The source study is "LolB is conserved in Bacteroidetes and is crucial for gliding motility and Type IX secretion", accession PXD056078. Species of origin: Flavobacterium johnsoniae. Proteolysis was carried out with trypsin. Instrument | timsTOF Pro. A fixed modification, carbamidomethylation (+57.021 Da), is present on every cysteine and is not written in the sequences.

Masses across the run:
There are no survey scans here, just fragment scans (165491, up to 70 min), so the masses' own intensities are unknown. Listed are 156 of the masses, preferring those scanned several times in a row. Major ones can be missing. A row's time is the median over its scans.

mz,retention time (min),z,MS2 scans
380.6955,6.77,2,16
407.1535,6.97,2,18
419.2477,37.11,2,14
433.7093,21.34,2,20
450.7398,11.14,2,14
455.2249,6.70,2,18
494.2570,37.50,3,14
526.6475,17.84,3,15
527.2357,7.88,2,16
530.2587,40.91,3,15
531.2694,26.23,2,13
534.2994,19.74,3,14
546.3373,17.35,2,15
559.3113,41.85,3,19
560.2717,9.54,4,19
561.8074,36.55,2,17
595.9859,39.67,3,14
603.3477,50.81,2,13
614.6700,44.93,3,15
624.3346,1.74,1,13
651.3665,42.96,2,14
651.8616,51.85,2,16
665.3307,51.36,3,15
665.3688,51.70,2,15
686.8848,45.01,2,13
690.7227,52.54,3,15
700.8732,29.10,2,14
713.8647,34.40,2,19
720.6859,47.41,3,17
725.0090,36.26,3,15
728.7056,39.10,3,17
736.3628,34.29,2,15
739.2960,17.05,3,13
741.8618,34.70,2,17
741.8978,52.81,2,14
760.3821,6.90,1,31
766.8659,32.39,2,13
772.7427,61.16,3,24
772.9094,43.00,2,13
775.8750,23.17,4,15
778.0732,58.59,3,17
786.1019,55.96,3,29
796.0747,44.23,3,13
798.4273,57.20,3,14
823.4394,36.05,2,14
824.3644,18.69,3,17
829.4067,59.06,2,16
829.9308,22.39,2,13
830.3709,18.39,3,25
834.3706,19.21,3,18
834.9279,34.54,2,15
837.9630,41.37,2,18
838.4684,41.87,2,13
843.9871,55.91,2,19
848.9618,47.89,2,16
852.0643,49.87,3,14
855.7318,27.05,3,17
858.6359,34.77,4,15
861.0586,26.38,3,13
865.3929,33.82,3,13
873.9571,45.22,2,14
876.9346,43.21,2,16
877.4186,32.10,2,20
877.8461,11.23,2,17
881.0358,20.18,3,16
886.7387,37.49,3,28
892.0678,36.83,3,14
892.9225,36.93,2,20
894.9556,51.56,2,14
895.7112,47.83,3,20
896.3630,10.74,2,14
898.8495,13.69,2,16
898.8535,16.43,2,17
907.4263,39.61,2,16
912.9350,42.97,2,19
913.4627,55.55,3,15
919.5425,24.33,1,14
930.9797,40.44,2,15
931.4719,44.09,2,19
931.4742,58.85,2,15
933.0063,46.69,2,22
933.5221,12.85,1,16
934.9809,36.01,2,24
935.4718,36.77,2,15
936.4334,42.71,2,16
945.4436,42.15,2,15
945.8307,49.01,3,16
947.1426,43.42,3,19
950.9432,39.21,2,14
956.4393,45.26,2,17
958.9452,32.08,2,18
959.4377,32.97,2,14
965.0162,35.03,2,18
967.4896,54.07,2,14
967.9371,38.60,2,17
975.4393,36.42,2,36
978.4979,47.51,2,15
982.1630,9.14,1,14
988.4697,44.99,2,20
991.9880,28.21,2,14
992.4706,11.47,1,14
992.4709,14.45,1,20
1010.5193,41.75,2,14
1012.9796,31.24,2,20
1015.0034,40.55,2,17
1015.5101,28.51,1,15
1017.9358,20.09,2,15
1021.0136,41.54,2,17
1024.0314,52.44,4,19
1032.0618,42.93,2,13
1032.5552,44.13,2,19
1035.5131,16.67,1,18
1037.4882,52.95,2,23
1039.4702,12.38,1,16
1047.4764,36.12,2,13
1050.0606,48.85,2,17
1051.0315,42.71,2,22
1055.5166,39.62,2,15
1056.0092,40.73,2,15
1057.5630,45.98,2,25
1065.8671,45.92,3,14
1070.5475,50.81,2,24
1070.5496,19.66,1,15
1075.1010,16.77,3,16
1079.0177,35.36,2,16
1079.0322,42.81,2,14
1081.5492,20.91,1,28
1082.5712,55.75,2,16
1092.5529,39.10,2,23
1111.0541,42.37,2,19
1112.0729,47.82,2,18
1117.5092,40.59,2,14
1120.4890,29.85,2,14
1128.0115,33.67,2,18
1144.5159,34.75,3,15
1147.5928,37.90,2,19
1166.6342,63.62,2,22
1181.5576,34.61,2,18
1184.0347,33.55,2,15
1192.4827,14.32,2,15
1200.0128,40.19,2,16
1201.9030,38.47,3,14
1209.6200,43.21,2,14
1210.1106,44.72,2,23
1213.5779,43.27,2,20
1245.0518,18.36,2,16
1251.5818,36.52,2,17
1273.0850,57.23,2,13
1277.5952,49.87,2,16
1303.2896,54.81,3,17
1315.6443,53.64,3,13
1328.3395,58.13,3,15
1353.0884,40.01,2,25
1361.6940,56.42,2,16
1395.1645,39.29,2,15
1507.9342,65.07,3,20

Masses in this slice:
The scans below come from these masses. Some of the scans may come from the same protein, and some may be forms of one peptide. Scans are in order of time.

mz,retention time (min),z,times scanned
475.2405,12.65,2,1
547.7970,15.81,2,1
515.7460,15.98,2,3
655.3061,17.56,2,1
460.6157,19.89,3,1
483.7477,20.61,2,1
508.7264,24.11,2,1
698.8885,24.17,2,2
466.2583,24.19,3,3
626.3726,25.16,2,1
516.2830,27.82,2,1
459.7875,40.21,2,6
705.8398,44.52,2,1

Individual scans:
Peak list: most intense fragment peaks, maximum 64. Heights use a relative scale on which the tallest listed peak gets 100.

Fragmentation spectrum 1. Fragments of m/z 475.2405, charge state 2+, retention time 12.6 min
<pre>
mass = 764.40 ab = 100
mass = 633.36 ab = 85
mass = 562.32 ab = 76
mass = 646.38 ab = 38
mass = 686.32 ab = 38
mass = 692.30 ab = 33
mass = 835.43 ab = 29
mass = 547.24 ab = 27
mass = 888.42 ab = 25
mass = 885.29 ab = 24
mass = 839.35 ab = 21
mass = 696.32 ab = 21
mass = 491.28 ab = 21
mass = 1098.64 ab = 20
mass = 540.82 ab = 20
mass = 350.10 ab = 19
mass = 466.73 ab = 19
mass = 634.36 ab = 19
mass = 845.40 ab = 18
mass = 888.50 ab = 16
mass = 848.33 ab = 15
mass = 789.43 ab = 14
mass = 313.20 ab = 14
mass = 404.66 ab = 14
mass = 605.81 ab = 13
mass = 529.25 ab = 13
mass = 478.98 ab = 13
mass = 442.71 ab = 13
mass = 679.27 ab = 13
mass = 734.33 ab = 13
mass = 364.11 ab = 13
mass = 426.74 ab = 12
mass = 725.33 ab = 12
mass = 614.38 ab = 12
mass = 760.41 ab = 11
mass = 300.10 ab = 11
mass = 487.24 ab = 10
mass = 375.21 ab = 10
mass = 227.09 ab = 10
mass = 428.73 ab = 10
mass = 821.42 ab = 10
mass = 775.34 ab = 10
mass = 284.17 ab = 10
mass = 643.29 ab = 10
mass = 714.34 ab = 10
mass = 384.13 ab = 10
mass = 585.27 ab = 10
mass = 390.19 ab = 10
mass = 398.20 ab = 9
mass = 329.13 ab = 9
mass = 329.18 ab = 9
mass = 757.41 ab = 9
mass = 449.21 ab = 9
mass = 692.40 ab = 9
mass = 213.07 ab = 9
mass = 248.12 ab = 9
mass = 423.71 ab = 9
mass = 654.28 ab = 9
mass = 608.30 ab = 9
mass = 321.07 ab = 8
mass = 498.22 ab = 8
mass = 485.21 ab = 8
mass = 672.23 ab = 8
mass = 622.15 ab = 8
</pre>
Top candidate: NAMAASSVAK
Probability: 0.99
Could also be: none found
Fragment assignments: b(3)-NH3 at 300.10 | precursor-NH3 2+ at 466.73 | y(5) at 491.28 | y(6) at 562.32 | y(7) at 633.36 | y(8) at 764.40 | y(9) at 835.43

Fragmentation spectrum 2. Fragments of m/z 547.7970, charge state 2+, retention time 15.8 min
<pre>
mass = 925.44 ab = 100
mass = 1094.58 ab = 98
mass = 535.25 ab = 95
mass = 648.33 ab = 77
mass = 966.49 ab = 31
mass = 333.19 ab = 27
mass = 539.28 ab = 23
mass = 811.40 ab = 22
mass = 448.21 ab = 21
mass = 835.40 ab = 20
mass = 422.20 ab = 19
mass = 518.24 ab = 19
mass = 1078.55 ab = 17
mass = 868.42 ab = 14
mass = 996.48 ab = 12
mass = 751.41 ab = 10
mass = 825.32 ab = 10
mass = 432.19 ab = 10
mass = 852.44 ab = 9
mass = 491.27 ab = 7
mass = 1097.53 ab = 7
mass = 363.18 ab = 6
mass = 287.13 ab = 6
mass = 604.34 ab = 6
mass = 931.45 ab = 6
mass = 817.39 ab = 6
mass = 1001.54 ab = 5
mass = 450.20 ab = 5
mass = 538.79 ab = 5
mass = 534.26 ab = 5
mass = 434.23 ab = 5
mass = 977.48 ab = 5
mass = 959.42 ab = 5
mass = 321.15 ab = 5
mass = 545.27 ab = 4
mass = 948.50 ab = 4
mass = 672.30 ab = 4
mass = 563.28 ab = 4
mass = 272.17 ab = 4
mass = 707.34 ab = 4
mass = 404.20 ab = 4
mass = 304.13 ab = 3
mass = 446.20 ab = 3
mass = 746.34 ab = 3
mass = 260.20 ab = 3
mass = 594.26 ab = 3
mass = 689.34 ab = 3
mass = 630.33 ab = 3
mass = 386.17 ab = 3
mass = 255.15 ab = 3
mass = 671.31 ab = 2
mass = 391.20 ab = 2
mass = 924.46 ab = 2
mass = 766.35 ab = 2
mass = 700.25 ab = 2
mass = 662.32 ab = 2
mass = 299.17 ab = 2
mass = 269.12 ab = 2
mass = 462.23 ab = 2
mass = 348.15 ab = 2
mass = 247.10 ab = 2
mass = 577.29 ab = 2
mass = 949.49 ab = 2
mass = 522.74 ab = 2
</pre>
Top candidate: KNTFNTEIK
Probability: 0.98
Could also be: none found
Fragment assignments: y(2) at 260.20 | b(4) at 491.27 | precursor-H2O 2+ at 538.79 | precursor-NH3 2+ at 539.28 | y(5) at 604.34 | y(6) at 751.41 | b(7)-H2O at 817.39 | b(7) at 835.40 | y(7) at 852.44 | b(8)-NH3 at 931.45 | b(8) at 948.50 | y(8) at 966.49 | precursor at 1094.58

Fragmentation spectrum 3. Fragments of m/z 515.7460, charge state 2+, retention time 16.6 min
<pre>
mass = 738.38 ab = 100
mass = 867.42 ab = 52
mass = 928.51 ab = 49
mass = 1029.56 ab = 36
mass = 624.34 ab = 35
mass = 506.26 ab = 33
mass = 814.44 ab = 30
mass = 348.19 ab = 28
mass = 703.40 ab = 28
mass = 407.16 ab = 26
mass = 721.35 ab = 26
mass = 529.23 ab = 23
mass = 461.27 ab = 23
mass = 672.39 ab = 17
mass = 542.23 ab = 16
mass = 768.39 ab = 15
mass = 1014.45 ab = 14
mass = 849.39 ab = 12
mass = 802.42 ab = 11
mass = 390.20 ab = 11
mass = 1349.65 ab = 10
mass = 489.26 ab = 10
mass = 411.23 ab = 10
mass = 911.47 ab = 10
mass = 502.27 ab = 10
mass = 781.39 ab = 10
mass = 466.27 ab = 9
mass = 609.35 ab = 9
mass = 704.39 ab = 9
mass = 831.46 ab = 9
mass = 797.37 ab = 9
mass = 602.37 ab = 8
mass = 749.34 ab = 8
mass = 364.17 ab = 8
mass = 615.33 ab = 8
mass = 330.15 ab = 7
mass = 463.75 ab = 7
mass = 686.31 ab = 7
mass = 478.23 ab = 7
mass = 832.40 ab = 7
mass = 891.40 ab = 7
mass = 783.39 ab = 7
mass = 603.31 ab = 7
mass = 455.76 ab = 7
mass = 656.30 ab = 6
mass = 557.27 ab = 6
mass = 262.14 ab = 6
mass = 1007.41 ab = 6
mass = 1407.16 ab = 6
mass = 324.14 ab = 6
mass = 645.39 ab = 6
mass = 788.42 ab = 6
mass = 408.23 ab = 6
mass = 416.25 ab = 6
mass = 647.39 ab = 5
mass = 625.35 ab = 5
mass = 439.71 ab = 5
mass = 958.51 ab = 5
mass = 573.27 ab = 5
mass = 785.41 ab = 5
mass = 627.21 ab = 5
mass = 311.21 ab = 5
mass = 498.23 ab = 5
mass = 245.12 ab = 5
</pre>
Top candidate: YENYINSK
Probability: 0.99
Could also be: none found
Fragment assignments: y(3) at 348.19 | b(3) at 407.16 | y(4) at 461.27 | int. YINS at 478.23 | y(5) at 624.34 | y(6)-NH3 at 721.35 | y(6) at 738.38 | y(7) at 867.42
Another precursor seems to contribute: TPQTLVQDK (2+, m/z 515.28): y(2) at 262.14 | y(3) at 390.20 | y(6) at 703.40 | y(7) at 831.46 | y(8) at 928.51

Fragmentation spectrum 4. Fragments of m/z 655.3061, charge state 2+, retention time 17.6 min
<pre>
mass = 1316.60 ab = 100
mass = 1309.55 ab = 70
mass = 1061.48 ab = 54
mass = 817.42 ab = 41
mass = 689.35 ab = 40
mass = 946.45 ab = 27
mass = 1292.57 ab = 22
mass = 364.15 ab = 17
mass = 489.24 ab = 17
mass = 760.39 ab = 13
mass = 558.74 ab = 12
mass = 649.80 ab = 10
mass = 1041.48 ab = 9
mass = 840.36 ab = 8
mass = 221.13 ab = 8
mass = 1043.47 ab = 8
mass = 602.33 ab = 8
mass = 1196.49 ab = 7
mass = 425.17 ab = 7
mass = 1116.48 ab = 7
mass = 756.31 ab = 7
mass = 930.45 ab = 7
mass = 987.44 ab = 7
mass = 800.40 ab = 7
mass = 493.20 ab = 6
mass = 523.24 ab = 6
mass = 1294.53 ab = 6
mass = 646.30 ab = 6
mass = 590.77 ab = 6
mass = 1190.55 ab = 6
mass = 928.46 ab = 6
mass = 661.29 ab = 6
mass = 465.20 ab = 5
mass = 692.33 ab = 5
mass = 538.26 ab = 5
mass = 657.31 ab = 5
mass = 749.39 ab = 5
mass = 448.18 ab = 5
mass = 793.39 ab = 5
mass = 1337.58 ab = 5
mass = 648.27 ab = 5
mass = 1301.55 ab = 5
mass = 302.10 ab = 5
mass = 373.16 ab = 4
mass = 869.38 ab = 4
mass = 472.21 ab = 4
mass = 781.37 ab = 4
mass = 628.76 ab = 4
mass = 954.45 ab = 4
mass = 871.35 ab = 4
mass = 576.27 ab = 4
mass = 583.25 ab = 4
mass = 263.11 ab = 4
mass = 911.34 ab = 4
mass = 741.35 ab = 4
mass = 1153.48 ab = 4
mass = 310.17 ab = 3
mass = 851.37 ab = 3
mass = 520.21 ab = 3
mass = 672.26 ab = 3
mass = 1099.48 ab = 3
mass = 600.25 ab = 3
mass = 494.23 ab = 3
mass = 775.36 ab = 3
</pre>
Top candidate: TFDEGASINNNK
Probability: 0.99
Could also be: none found
Fragment assignments: a(2) at 221.13 | b(3) at 364.15 | y(4)-NH3 at 472.21 | y(4) at 489.24 | y(5) at 602.33 | precursor-H2O 2+ at 646.30 | y(6) at 689.35 | y(7) at 760.39 | y(8)-NH3 at 800.40 | y(8) at 817.42 | y(9)-H2O at 928.46 | y(9) at 946.45 | y(10)-H2O at 1043.47 | y(10) at 1061.48 | y(11)-H2O at 1190.55

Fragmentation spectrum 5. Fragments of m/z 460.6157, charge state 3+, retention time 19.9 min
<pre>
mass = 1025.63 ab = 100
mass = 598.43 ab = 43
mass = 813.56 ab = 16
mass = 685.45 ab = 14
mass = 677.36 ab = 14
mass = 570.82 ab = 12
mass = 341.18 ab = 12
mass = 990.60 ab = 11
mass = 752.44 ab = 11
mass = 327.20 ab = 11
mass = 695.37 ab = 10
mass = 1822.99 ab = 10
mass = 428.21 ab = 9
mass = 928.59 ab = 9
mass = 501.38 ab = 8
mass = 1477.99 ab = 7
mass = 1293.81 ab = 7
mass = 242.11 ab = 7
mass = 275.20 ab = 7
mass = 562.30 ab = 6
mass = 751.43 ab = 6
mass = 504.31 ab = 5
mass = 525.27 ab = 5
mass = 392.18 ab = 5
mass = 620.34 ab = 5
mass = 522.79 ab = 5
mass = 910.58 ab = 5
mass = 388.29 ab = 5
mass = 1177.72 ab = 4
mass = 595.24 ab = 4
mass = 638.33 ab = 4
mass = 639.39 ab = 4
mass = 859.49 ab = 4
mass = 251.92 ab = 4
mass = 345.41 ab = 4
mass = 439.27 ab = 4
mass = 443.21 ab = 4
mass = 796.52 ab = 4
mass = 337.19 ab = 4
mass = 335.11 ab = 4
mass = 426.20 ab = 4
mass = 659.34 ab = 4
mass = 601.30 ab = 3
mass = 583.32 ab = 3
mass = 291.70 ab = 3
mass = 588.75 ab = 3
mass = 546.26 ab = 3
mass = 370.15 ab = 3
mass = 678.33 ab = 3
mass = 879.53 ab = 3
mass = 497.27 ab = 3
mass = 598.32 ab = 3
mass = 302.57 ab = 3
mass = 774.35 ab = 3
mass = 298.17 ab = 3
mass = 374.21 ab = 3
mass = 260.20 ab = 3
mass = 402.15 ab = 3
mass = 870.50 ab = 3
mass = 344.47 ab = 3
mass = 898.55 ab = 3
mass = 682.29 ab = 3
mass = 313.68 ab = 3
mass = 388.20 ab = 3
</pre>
Top candidate: SPGIPDKSPIIKK
Probability: 0.99
Could also be: none found
Fragment assignments: b(3) at 242.11 | y(2) at 275.20 | b(4)-H2O at 337.19 | int. PDK at 341.18 | y(3) at 388.29 | int. PDKS at 428.21 | y(4) at 501.38 | y(9)-H2O 2+ at 504.31 | y(5) at 598.43 | b(7)-H2O at 677.36 | b(7)-NH3 at 678.33 | y(6) at 685.45 | b(7) at 695.37 | y(7)-NH3 at 796.52 | y(7) at 813.56 | y(8)-H2O at 910.58 | y(8) at 928.59 | y(9) at 1025.63 | y(11)-H2O at 1177.72

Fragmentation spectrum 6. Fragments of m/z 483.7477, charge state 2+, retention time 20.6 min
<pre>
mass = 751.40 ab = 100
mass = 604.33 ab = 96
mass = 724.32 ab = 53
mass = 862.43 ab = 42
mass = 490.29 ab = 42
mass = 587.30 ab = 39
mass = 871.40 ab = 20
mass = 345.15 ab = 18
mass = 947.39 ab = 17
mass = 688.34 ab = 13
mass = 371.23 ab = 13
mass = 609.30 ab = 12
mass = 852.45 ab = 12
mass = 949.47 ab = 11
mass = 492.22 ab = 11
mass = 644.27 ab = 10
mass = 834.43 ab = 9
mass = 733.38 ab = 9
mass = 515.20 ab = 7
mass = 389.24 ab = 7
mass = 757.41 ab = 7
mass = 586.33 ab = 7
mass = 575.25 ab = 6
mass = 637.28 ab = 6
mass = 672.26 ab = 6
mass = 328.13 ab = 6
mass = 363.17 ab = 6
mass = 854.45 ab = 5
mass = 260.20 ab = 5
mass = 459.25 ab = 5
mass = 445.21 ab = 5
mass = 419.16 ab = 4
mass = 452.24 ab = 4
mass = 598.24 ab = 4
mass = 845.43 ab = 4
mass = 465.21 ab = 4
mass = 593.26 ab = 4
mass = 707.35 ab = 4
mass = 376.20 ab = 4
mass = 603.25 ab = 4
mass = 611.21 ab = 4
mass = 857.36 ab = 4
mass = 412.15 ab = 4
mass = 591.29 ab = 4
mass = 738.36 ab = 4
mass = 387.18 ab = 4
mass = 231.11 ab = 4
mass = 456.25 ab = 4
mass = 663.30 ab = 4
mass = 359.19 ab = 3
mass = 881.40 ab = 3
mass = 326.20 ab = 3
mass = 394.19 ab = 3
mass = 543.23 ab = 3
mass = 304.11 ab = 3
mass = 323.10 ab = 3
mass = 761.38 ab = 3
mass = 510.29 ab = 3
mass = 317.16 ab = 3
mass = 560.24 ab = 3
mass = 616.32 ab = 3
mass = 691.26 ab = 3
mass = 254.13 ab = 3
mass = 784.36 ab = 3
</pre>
Compared with scan 2, this peptide measures about 128.10 Da lighter. Recurring here: scan 2's y(2), y(5), y(6) and y(7). Moved by the same mass: that scan's b(4) to 363.17 (b(3) here).
Top candidate: NTFNTEIK
Probability: 0.99
Could also be: none found
Fragment assignments: y(2) at 260.20 | b(3)-H2O at 345.15 | b(3) at 363.17 | y(3)-H2O at 371.23 | y(6) 2+ at 376.20 | y(3) at 389.24 | y(4) at 490.29 | b(5)-H2O at 560.24 | y(5)-H2O at 586.33 | y(5)-NH3 at 587.30 | y(5) at 604.33 | y(6)-H2O at 733.38 | y(6) at 751.40 | y(7)-H2O at 834.43 | y(7) at 852.45

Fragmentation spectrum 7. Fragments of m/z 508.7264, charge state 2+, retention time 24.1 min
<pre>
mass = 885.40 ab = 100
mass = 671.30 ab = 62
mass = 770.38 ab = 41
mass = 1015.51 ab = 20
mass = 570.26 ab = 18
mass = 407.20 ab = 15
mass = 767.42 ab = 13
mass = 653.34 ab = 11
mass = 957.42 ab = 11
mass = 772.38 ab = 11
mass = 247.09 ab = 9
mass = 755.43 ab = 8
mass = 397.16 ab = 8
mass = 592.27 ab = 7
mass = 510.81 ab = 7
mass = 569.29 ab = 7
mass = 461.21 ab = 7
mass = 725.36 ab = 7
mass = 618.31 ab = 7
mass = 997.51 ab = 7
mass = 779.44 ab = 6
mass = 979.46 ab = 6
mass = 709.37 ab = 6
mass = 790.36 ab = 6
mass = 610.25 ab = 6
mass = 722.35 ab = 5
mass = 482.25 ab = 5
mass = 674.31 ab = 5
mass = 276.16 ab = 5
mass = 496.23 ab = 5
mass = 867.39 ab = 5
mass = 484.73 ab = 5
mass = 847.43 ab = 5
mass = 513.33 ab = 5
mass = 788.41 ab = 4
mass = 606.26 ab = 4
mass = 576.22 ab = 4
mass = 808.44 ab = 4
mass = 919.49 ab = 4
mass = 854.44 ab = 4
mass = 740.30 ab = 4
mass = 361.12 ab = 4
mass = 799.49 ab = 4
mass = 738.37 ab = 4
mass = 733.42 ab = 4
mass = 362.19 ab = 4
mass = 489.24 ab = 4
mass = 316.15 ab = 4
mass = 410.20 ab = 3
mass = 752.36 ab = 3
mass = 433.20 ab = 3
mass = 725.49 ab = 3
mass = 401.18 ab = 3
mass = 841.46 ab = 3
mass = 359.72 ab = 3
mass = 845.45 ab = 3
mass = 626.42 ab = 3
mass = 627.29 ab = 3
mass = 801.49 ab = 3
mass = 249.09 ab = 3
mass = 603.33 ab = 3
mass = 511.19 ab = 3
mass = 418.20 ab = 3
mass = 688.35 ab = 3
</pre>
Top candidate: MDVTYMEK
Probability: 0.99
Could also be: none found
Fragment assignments: int. DVT at 316.15 | y(3) at 407.20 | y(4) at 570.26 | b(5) at 610.25 | y(5) at 671.30 | y(6)-H2O at 752.36 | y(6) at 770.38 | y(7)-H2O at 867.39 | y(7) at 885.40

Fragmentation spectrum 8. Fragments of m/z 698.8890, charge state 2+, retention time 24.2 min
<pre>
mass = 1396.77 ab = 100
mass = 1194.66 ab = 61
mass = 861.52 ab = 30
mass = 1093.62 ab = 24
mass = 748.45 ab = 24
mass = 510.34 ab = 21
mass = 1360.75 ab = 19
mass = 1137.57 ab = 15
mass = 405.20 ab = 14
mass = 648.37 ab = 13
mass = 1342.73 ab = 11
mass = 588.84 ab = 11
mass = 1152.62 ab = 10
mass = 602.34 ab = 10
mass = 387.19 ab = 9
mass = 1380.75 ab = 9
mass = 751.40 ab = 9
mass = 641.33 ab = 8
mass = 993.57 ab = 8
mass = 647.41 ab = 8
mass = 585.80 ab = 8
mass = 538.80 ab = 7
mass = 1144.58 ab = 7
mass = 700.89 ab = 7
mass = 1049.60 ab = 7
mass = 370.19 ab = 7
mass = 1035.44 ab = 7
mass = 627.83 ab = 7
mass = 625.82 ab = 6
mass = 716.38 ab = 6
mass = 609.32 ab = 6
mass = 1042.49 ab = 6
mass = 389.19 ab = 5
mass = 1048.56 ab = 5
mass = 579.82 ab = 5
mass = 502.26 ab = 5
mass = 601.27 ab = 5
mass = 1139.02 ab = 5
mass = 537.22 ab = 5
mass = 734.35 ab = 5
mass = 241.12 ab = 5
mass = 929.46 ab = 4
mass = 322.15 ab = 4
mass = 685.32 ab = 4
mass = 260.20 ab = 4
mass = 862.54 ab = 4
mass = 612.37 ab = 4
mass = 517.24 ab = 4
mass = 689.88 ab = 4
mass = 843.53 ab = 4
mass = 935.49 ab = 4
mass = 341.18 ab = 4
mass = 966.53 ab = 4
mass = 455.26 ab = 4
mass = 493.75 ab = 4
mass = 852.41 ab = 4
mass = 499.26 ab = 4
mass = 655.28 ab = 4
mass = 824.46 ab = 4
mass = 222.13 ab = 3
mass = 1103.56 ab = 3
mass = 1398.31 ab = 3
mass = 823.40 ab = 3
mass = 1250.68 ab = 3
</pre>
Top candidate: TTTTMLTHHLLK
Probability: 0.99
Could also be: none found
Fragment assignments: y(2) at 260.20 | b(4)-H2O at 387.19 | b(4) at 405.20 | y(4) at 510.34 | y(9)-NH3 2+ at 538.80 | y(10)-H2O 2+ at 588.84 | b(11) 2+ at 625.82 | y(5) at 647.41 | y(11) 2+ at 648.37 | precursor-H2O 2+ at 689.88 | y(6) at 748.45 | y(7)-H2O at 843.53 | y(7) at 861.52 | y(9) at 1093.62 | b(10) at 1137.57 | y(10) at 1194.66 | precursor at 1396.77

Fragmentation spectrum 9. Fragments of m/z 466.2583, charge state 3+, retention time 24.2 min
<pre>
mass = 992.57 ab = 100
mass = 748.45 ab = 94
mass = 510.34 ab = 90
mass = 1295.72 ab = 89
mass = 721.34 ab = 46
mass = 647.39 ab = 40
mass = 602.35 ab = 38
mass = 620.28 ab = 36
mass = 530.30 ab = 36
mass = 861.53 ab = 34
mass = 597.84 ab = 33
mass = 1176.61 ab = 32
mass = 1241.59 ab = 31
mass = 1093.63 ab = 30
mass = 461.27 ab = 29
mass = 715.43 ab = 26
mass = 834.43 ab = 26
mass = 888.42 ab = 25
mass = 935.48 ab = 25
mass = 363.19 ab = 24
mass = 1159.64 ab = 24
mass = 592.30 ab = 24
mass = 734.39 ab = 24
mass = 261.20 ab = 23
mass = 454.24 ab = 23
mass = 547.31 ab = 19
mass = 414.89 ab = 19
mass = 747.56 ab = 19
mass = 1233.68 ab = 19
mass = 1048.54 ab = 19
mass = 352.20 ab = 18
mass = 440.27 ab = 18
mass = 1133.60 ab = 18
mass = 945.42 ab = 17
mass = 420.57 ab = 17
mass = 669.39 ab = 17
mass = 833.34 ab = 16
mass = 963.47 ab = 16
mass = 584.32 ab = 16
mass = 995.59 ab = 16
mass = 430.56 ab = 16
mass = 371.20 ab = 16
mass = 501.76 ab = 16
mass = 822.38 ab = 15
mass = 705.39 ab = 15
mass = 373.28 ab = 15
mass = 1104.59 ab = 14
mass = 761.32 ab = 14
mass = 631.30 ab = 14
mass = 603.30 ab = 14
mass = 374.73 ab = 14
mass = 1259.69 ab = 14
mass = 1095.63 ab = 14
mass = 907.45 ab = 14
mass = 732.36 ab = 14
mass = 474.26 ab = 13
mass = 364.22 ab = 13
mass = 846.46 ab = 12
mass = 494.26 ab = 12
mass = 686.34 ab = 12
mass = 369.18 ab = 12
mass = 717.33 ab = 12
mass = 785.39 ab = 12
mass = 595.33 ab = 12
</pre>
Same neutral mass as scan 8, at another charge and at about the same time. The peaks in common include scan 8's y(4), y(6), y(7) and y(9).
Top candidate: TTTTMLTHHLLK
Probability: 0.99
Could also be: none found
Fragment assignments: y(3) at 373.28 | y(6) 2+ at 374.73 | y(4) at 510.34 | y(9) 2+ at 547.31 | y(10) 2+ at 597.84 | y(5) at 647.39 | b(7)-H2O at 732.36 | y(6) at 748.45 | y(7) at 861.53 | y(8) at 992.57 | y(9) at 1093.63 | y(11) at 1295.72

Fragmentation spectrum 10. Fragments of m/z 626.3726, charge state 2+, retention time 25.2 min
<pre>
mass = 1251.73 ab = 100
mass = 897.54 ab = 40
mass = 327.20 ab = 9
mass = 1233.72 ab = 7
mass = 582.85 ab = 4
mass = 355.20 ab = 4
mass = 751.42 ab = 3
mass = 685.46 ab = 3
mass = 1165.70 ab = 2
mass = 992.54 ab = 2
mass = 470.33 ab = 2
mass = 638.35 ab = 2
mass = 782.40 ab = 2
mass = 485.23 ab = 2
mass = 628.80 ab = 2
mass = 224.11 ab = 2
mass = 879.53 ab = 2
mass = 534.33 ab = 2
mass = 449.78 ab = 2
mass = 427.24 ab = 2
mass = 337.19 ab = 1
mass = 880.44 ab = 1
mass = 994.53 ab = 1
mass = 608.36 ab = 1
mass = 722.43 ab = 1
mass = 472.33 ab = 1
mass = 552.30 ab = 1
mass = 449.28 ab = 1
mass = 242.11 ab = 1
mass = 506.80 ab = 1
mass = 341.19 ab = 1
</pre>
Compared with scan 5, this peptide measures about 128.09 Da lighter. Shared peaks include that scan's b(3). Moved by the same mass: scan 5's y(5) to 470.33 (y(4) here), y(7) to 685.46 (y(6) here), y(9) to 897.54 (y(8) here).
Top candidate: SPGIPDKSPIIK
Probability: 0.99
Could also be: none found
Fragment assignments: b(3)-H2O at 224.11 | b(3) at 242.11 | a(4) at 327.20 | b(4)-H2O at 337.19 | b(4) at 355.20 | y(8) 2+ at 449.28 | y(4) at 470.33 | y(10) 2+ at 534.33 | y(11) 2+ at 582.85 | int. PDKSPI at 638.35 | y(6) at 685.46 | b(8) at 782.40 | y(8)-H2O at 879.53 | y(8) at 897.54 | b(10) at 992.54 | precursor at 1251.73

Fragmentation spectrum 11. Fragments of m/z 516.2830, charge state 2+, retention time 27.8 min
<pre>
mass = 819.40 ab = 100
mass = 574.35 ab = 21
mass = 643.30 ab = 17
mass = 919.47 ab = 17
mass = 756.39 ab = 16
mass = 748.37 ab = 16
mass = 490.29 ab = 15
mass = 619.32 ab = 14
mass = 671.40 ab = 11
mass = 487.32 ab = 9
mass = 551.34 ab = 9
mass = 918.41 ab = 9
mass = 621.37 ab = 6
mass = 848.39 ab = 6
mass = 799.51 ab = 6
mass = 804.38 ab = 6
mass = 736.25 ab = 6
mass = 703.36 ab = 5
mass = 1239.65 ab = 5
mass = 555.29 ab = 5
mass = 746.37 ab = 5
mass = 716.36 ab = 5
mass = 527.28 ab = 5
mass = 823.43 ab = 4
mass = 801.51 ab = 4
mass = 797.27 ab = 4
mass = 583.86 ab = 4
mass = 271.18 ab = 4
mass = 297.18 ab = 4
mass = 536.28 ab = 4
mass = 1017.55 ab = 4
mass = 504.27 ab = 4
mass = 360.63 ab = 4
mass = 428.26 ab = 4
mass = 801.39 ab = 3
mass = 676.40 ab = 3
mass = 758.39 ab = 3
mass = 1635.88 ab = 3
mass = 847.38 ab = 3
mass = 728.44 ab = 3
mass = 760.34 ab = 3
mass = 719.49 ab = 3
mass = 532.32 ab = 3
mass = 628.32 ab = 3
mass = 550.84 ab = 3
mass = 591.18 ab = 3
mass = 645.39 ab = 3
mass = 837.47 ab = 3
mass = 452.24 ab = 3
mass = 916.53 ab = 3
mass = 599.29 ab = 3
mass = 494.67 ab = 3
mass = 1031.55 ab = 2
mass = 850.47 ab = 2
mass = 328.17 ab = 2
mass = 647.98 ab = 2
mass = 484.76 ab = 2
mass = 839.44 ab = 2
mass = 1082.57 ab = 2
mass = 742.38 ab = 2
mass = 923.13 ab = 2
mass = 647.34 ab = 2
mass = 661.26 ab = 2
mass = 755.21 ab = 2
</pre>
Top candidate: IVAEEMAIR
Probability: 0.99
Could also be: none found
Fragment assignments: y(2)-NH3 at 271.18 | y(4) at 490.29 | y(5) at 619.32 | y(6) at 748.37 | y(7)-H2O at 801.39 | y(7) at 819.40 | b(8)-H2O at 839.44 | precursor at 1031.55

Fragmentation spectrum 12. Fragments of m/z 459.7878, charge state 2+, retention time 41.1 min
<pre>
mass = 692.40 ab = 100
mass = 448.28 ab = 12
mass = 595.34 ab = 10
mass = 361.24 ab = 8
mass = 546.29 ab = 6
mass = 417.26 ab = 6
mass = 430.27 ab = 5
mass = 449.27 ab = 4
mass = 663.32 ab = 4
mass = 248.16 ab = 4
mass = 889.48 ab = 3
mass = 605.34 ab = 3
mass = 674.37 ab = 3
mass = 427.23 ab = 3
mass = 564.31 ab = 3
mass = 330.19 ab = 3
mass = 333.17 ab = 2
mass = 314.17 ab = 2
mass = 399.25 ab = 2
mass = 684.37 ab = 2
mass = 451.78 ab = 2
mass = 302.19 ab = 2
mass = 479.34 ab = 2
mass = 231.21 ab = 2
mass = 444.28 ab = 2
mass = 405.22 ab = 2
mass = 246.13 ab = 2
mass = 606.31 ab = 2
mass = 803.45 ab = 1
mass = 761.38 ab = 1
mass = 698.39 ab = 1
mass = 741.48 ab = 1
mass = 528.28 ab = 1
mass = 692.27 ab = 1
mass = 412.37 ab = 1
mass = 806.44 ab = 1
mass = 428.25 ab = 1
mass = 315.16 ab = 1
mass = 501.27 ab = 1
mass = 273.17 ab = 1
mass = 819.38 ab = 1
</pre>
Top candidate: LIPFSLTK
Probability: 0.99
Could also be: none found
Fragment assignments: y(2) at 248.16 | y(3) at 361.24 | y(4)-H2O at 430.27 | y(4) at 448.28 | int. PFSLT at 546.29 | y(5) at 595.34 | y(6) at 692.40

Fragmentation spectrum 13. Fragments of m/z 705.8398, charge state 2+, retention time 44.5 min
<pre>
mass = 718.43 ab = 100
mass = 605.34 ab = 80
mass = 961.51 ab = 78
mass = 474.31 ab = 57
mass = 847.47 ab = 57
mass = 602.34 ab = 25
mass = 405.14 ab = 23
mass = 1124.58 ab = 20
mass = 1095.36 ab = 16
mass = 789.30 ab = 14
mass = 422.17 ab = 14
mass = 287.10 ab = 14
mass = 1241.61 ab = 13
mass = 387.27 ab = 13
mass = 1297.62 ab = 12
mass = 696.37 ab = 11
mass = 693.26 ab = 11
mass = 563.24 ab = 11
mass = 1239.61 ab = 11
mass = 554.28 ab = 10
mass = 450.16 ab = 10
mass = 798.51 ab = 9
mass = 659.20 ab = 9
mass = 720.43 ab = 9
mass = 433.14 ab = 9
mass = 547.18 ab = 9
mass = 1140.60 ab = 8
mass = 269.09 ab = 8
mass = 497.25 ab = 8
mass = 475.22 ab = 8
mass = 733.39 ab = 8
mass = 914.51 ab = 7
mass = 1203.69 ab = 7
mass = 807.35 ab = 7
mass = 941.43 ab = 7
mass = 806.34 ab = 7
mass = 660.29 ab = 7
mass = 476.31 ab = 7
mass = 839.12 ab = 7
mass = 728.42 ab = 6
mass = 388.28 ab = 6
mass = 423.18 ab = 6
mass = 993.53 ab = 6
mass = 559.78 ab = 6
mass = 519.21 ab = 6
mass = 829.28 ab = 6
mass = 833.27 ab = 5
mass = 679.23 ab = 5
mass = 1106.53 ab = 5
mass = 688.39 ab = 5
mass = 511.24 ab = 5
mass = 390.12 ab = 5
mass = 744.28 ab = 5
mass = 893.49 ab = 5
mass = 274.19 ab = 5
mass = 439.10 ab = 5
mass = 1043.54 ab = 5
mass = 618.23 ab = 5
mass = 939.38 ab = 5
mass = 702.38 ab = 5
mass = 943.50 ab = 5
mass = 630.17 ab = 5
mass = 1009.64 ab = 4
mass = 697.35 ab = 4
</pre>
Top candidate: GNDYNELMSLVR
Probability: 0.99
Could also be: none found
Fragment assignments: b(3)-H2O at 269.09 | b(3) at 287.10 | y(3) at 387.27 | a(4) at 422.17 | b(4)-NH3 at 433.14 | b(4) at 450.16 | y(4) at 474.31 | b(5)-NH3 at 547.18 | y(9)-NH3 2+ at 554.28 | y(5) at 605.34 | b(6) at 693.26 | y(6) at 718.43 | b(7)-NH3 at 789.30 | b(7) at 806.34 | y(7) at 847.47 | y(8)-H2O at 943.50 | y(8) at 961.51 | y(9) at 1124.58 | y(10) at 1239.61

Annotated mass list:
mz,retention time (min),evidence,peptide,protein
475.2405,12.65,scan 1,NAMAASSVAK,murD
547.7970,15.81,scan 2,KNTFNTEIK,Lipid/polyisoprenoid-binding YceI-like domain-containing protein (A0A1M5FVG6)
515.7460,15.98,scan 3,YENYINSK,murD
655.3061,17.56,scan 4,TFDEGASINNNK,murD
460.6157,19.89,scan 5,SPGIPDKSPIIKK,murD
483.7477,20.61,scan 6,NTFNTEIK,Lipid/polyisoprenoid-binding YceI-like domain-containing protein (A0A1M5FVG6)
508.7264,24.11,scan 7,MDVTYMEK,Hypothetical lipoprotein (A5FMH4)
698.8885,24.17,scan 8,TTTTMLTHHLLK,murD
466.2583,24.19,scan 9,TTTTMLTHHLLK,murD
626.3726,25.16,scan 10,SPGIPDKSPIIK,murD
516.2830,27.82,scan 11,IVAEEMAIR,"7,8-dihydroneopterin aldolase (A0A1M5HN07)"
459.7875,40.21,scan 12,LIPFSLTK,murD
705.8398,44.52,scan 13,GNDYNELMSLVR,murD

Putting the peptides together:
- Scans 1, 3, 4, 5, 8, 9, 10, 12 and 13: 8 peptides of UDP-N-acetylmuramoylalanine--D-glutamate ligase (murD, A5FIY1). These scans cover residues 68-80, 113-124, 189-196, 231-250, 277-286 and 353-364 of its 443 residues.
- Scans 2 and 6: 2 peptides of Lipid/polyisoprenoid-binding YceI-like domain-containing protein (SAMN05444388_101125, A0A1M5FVG6). These scans cover residues 69-77 of its 183 residues.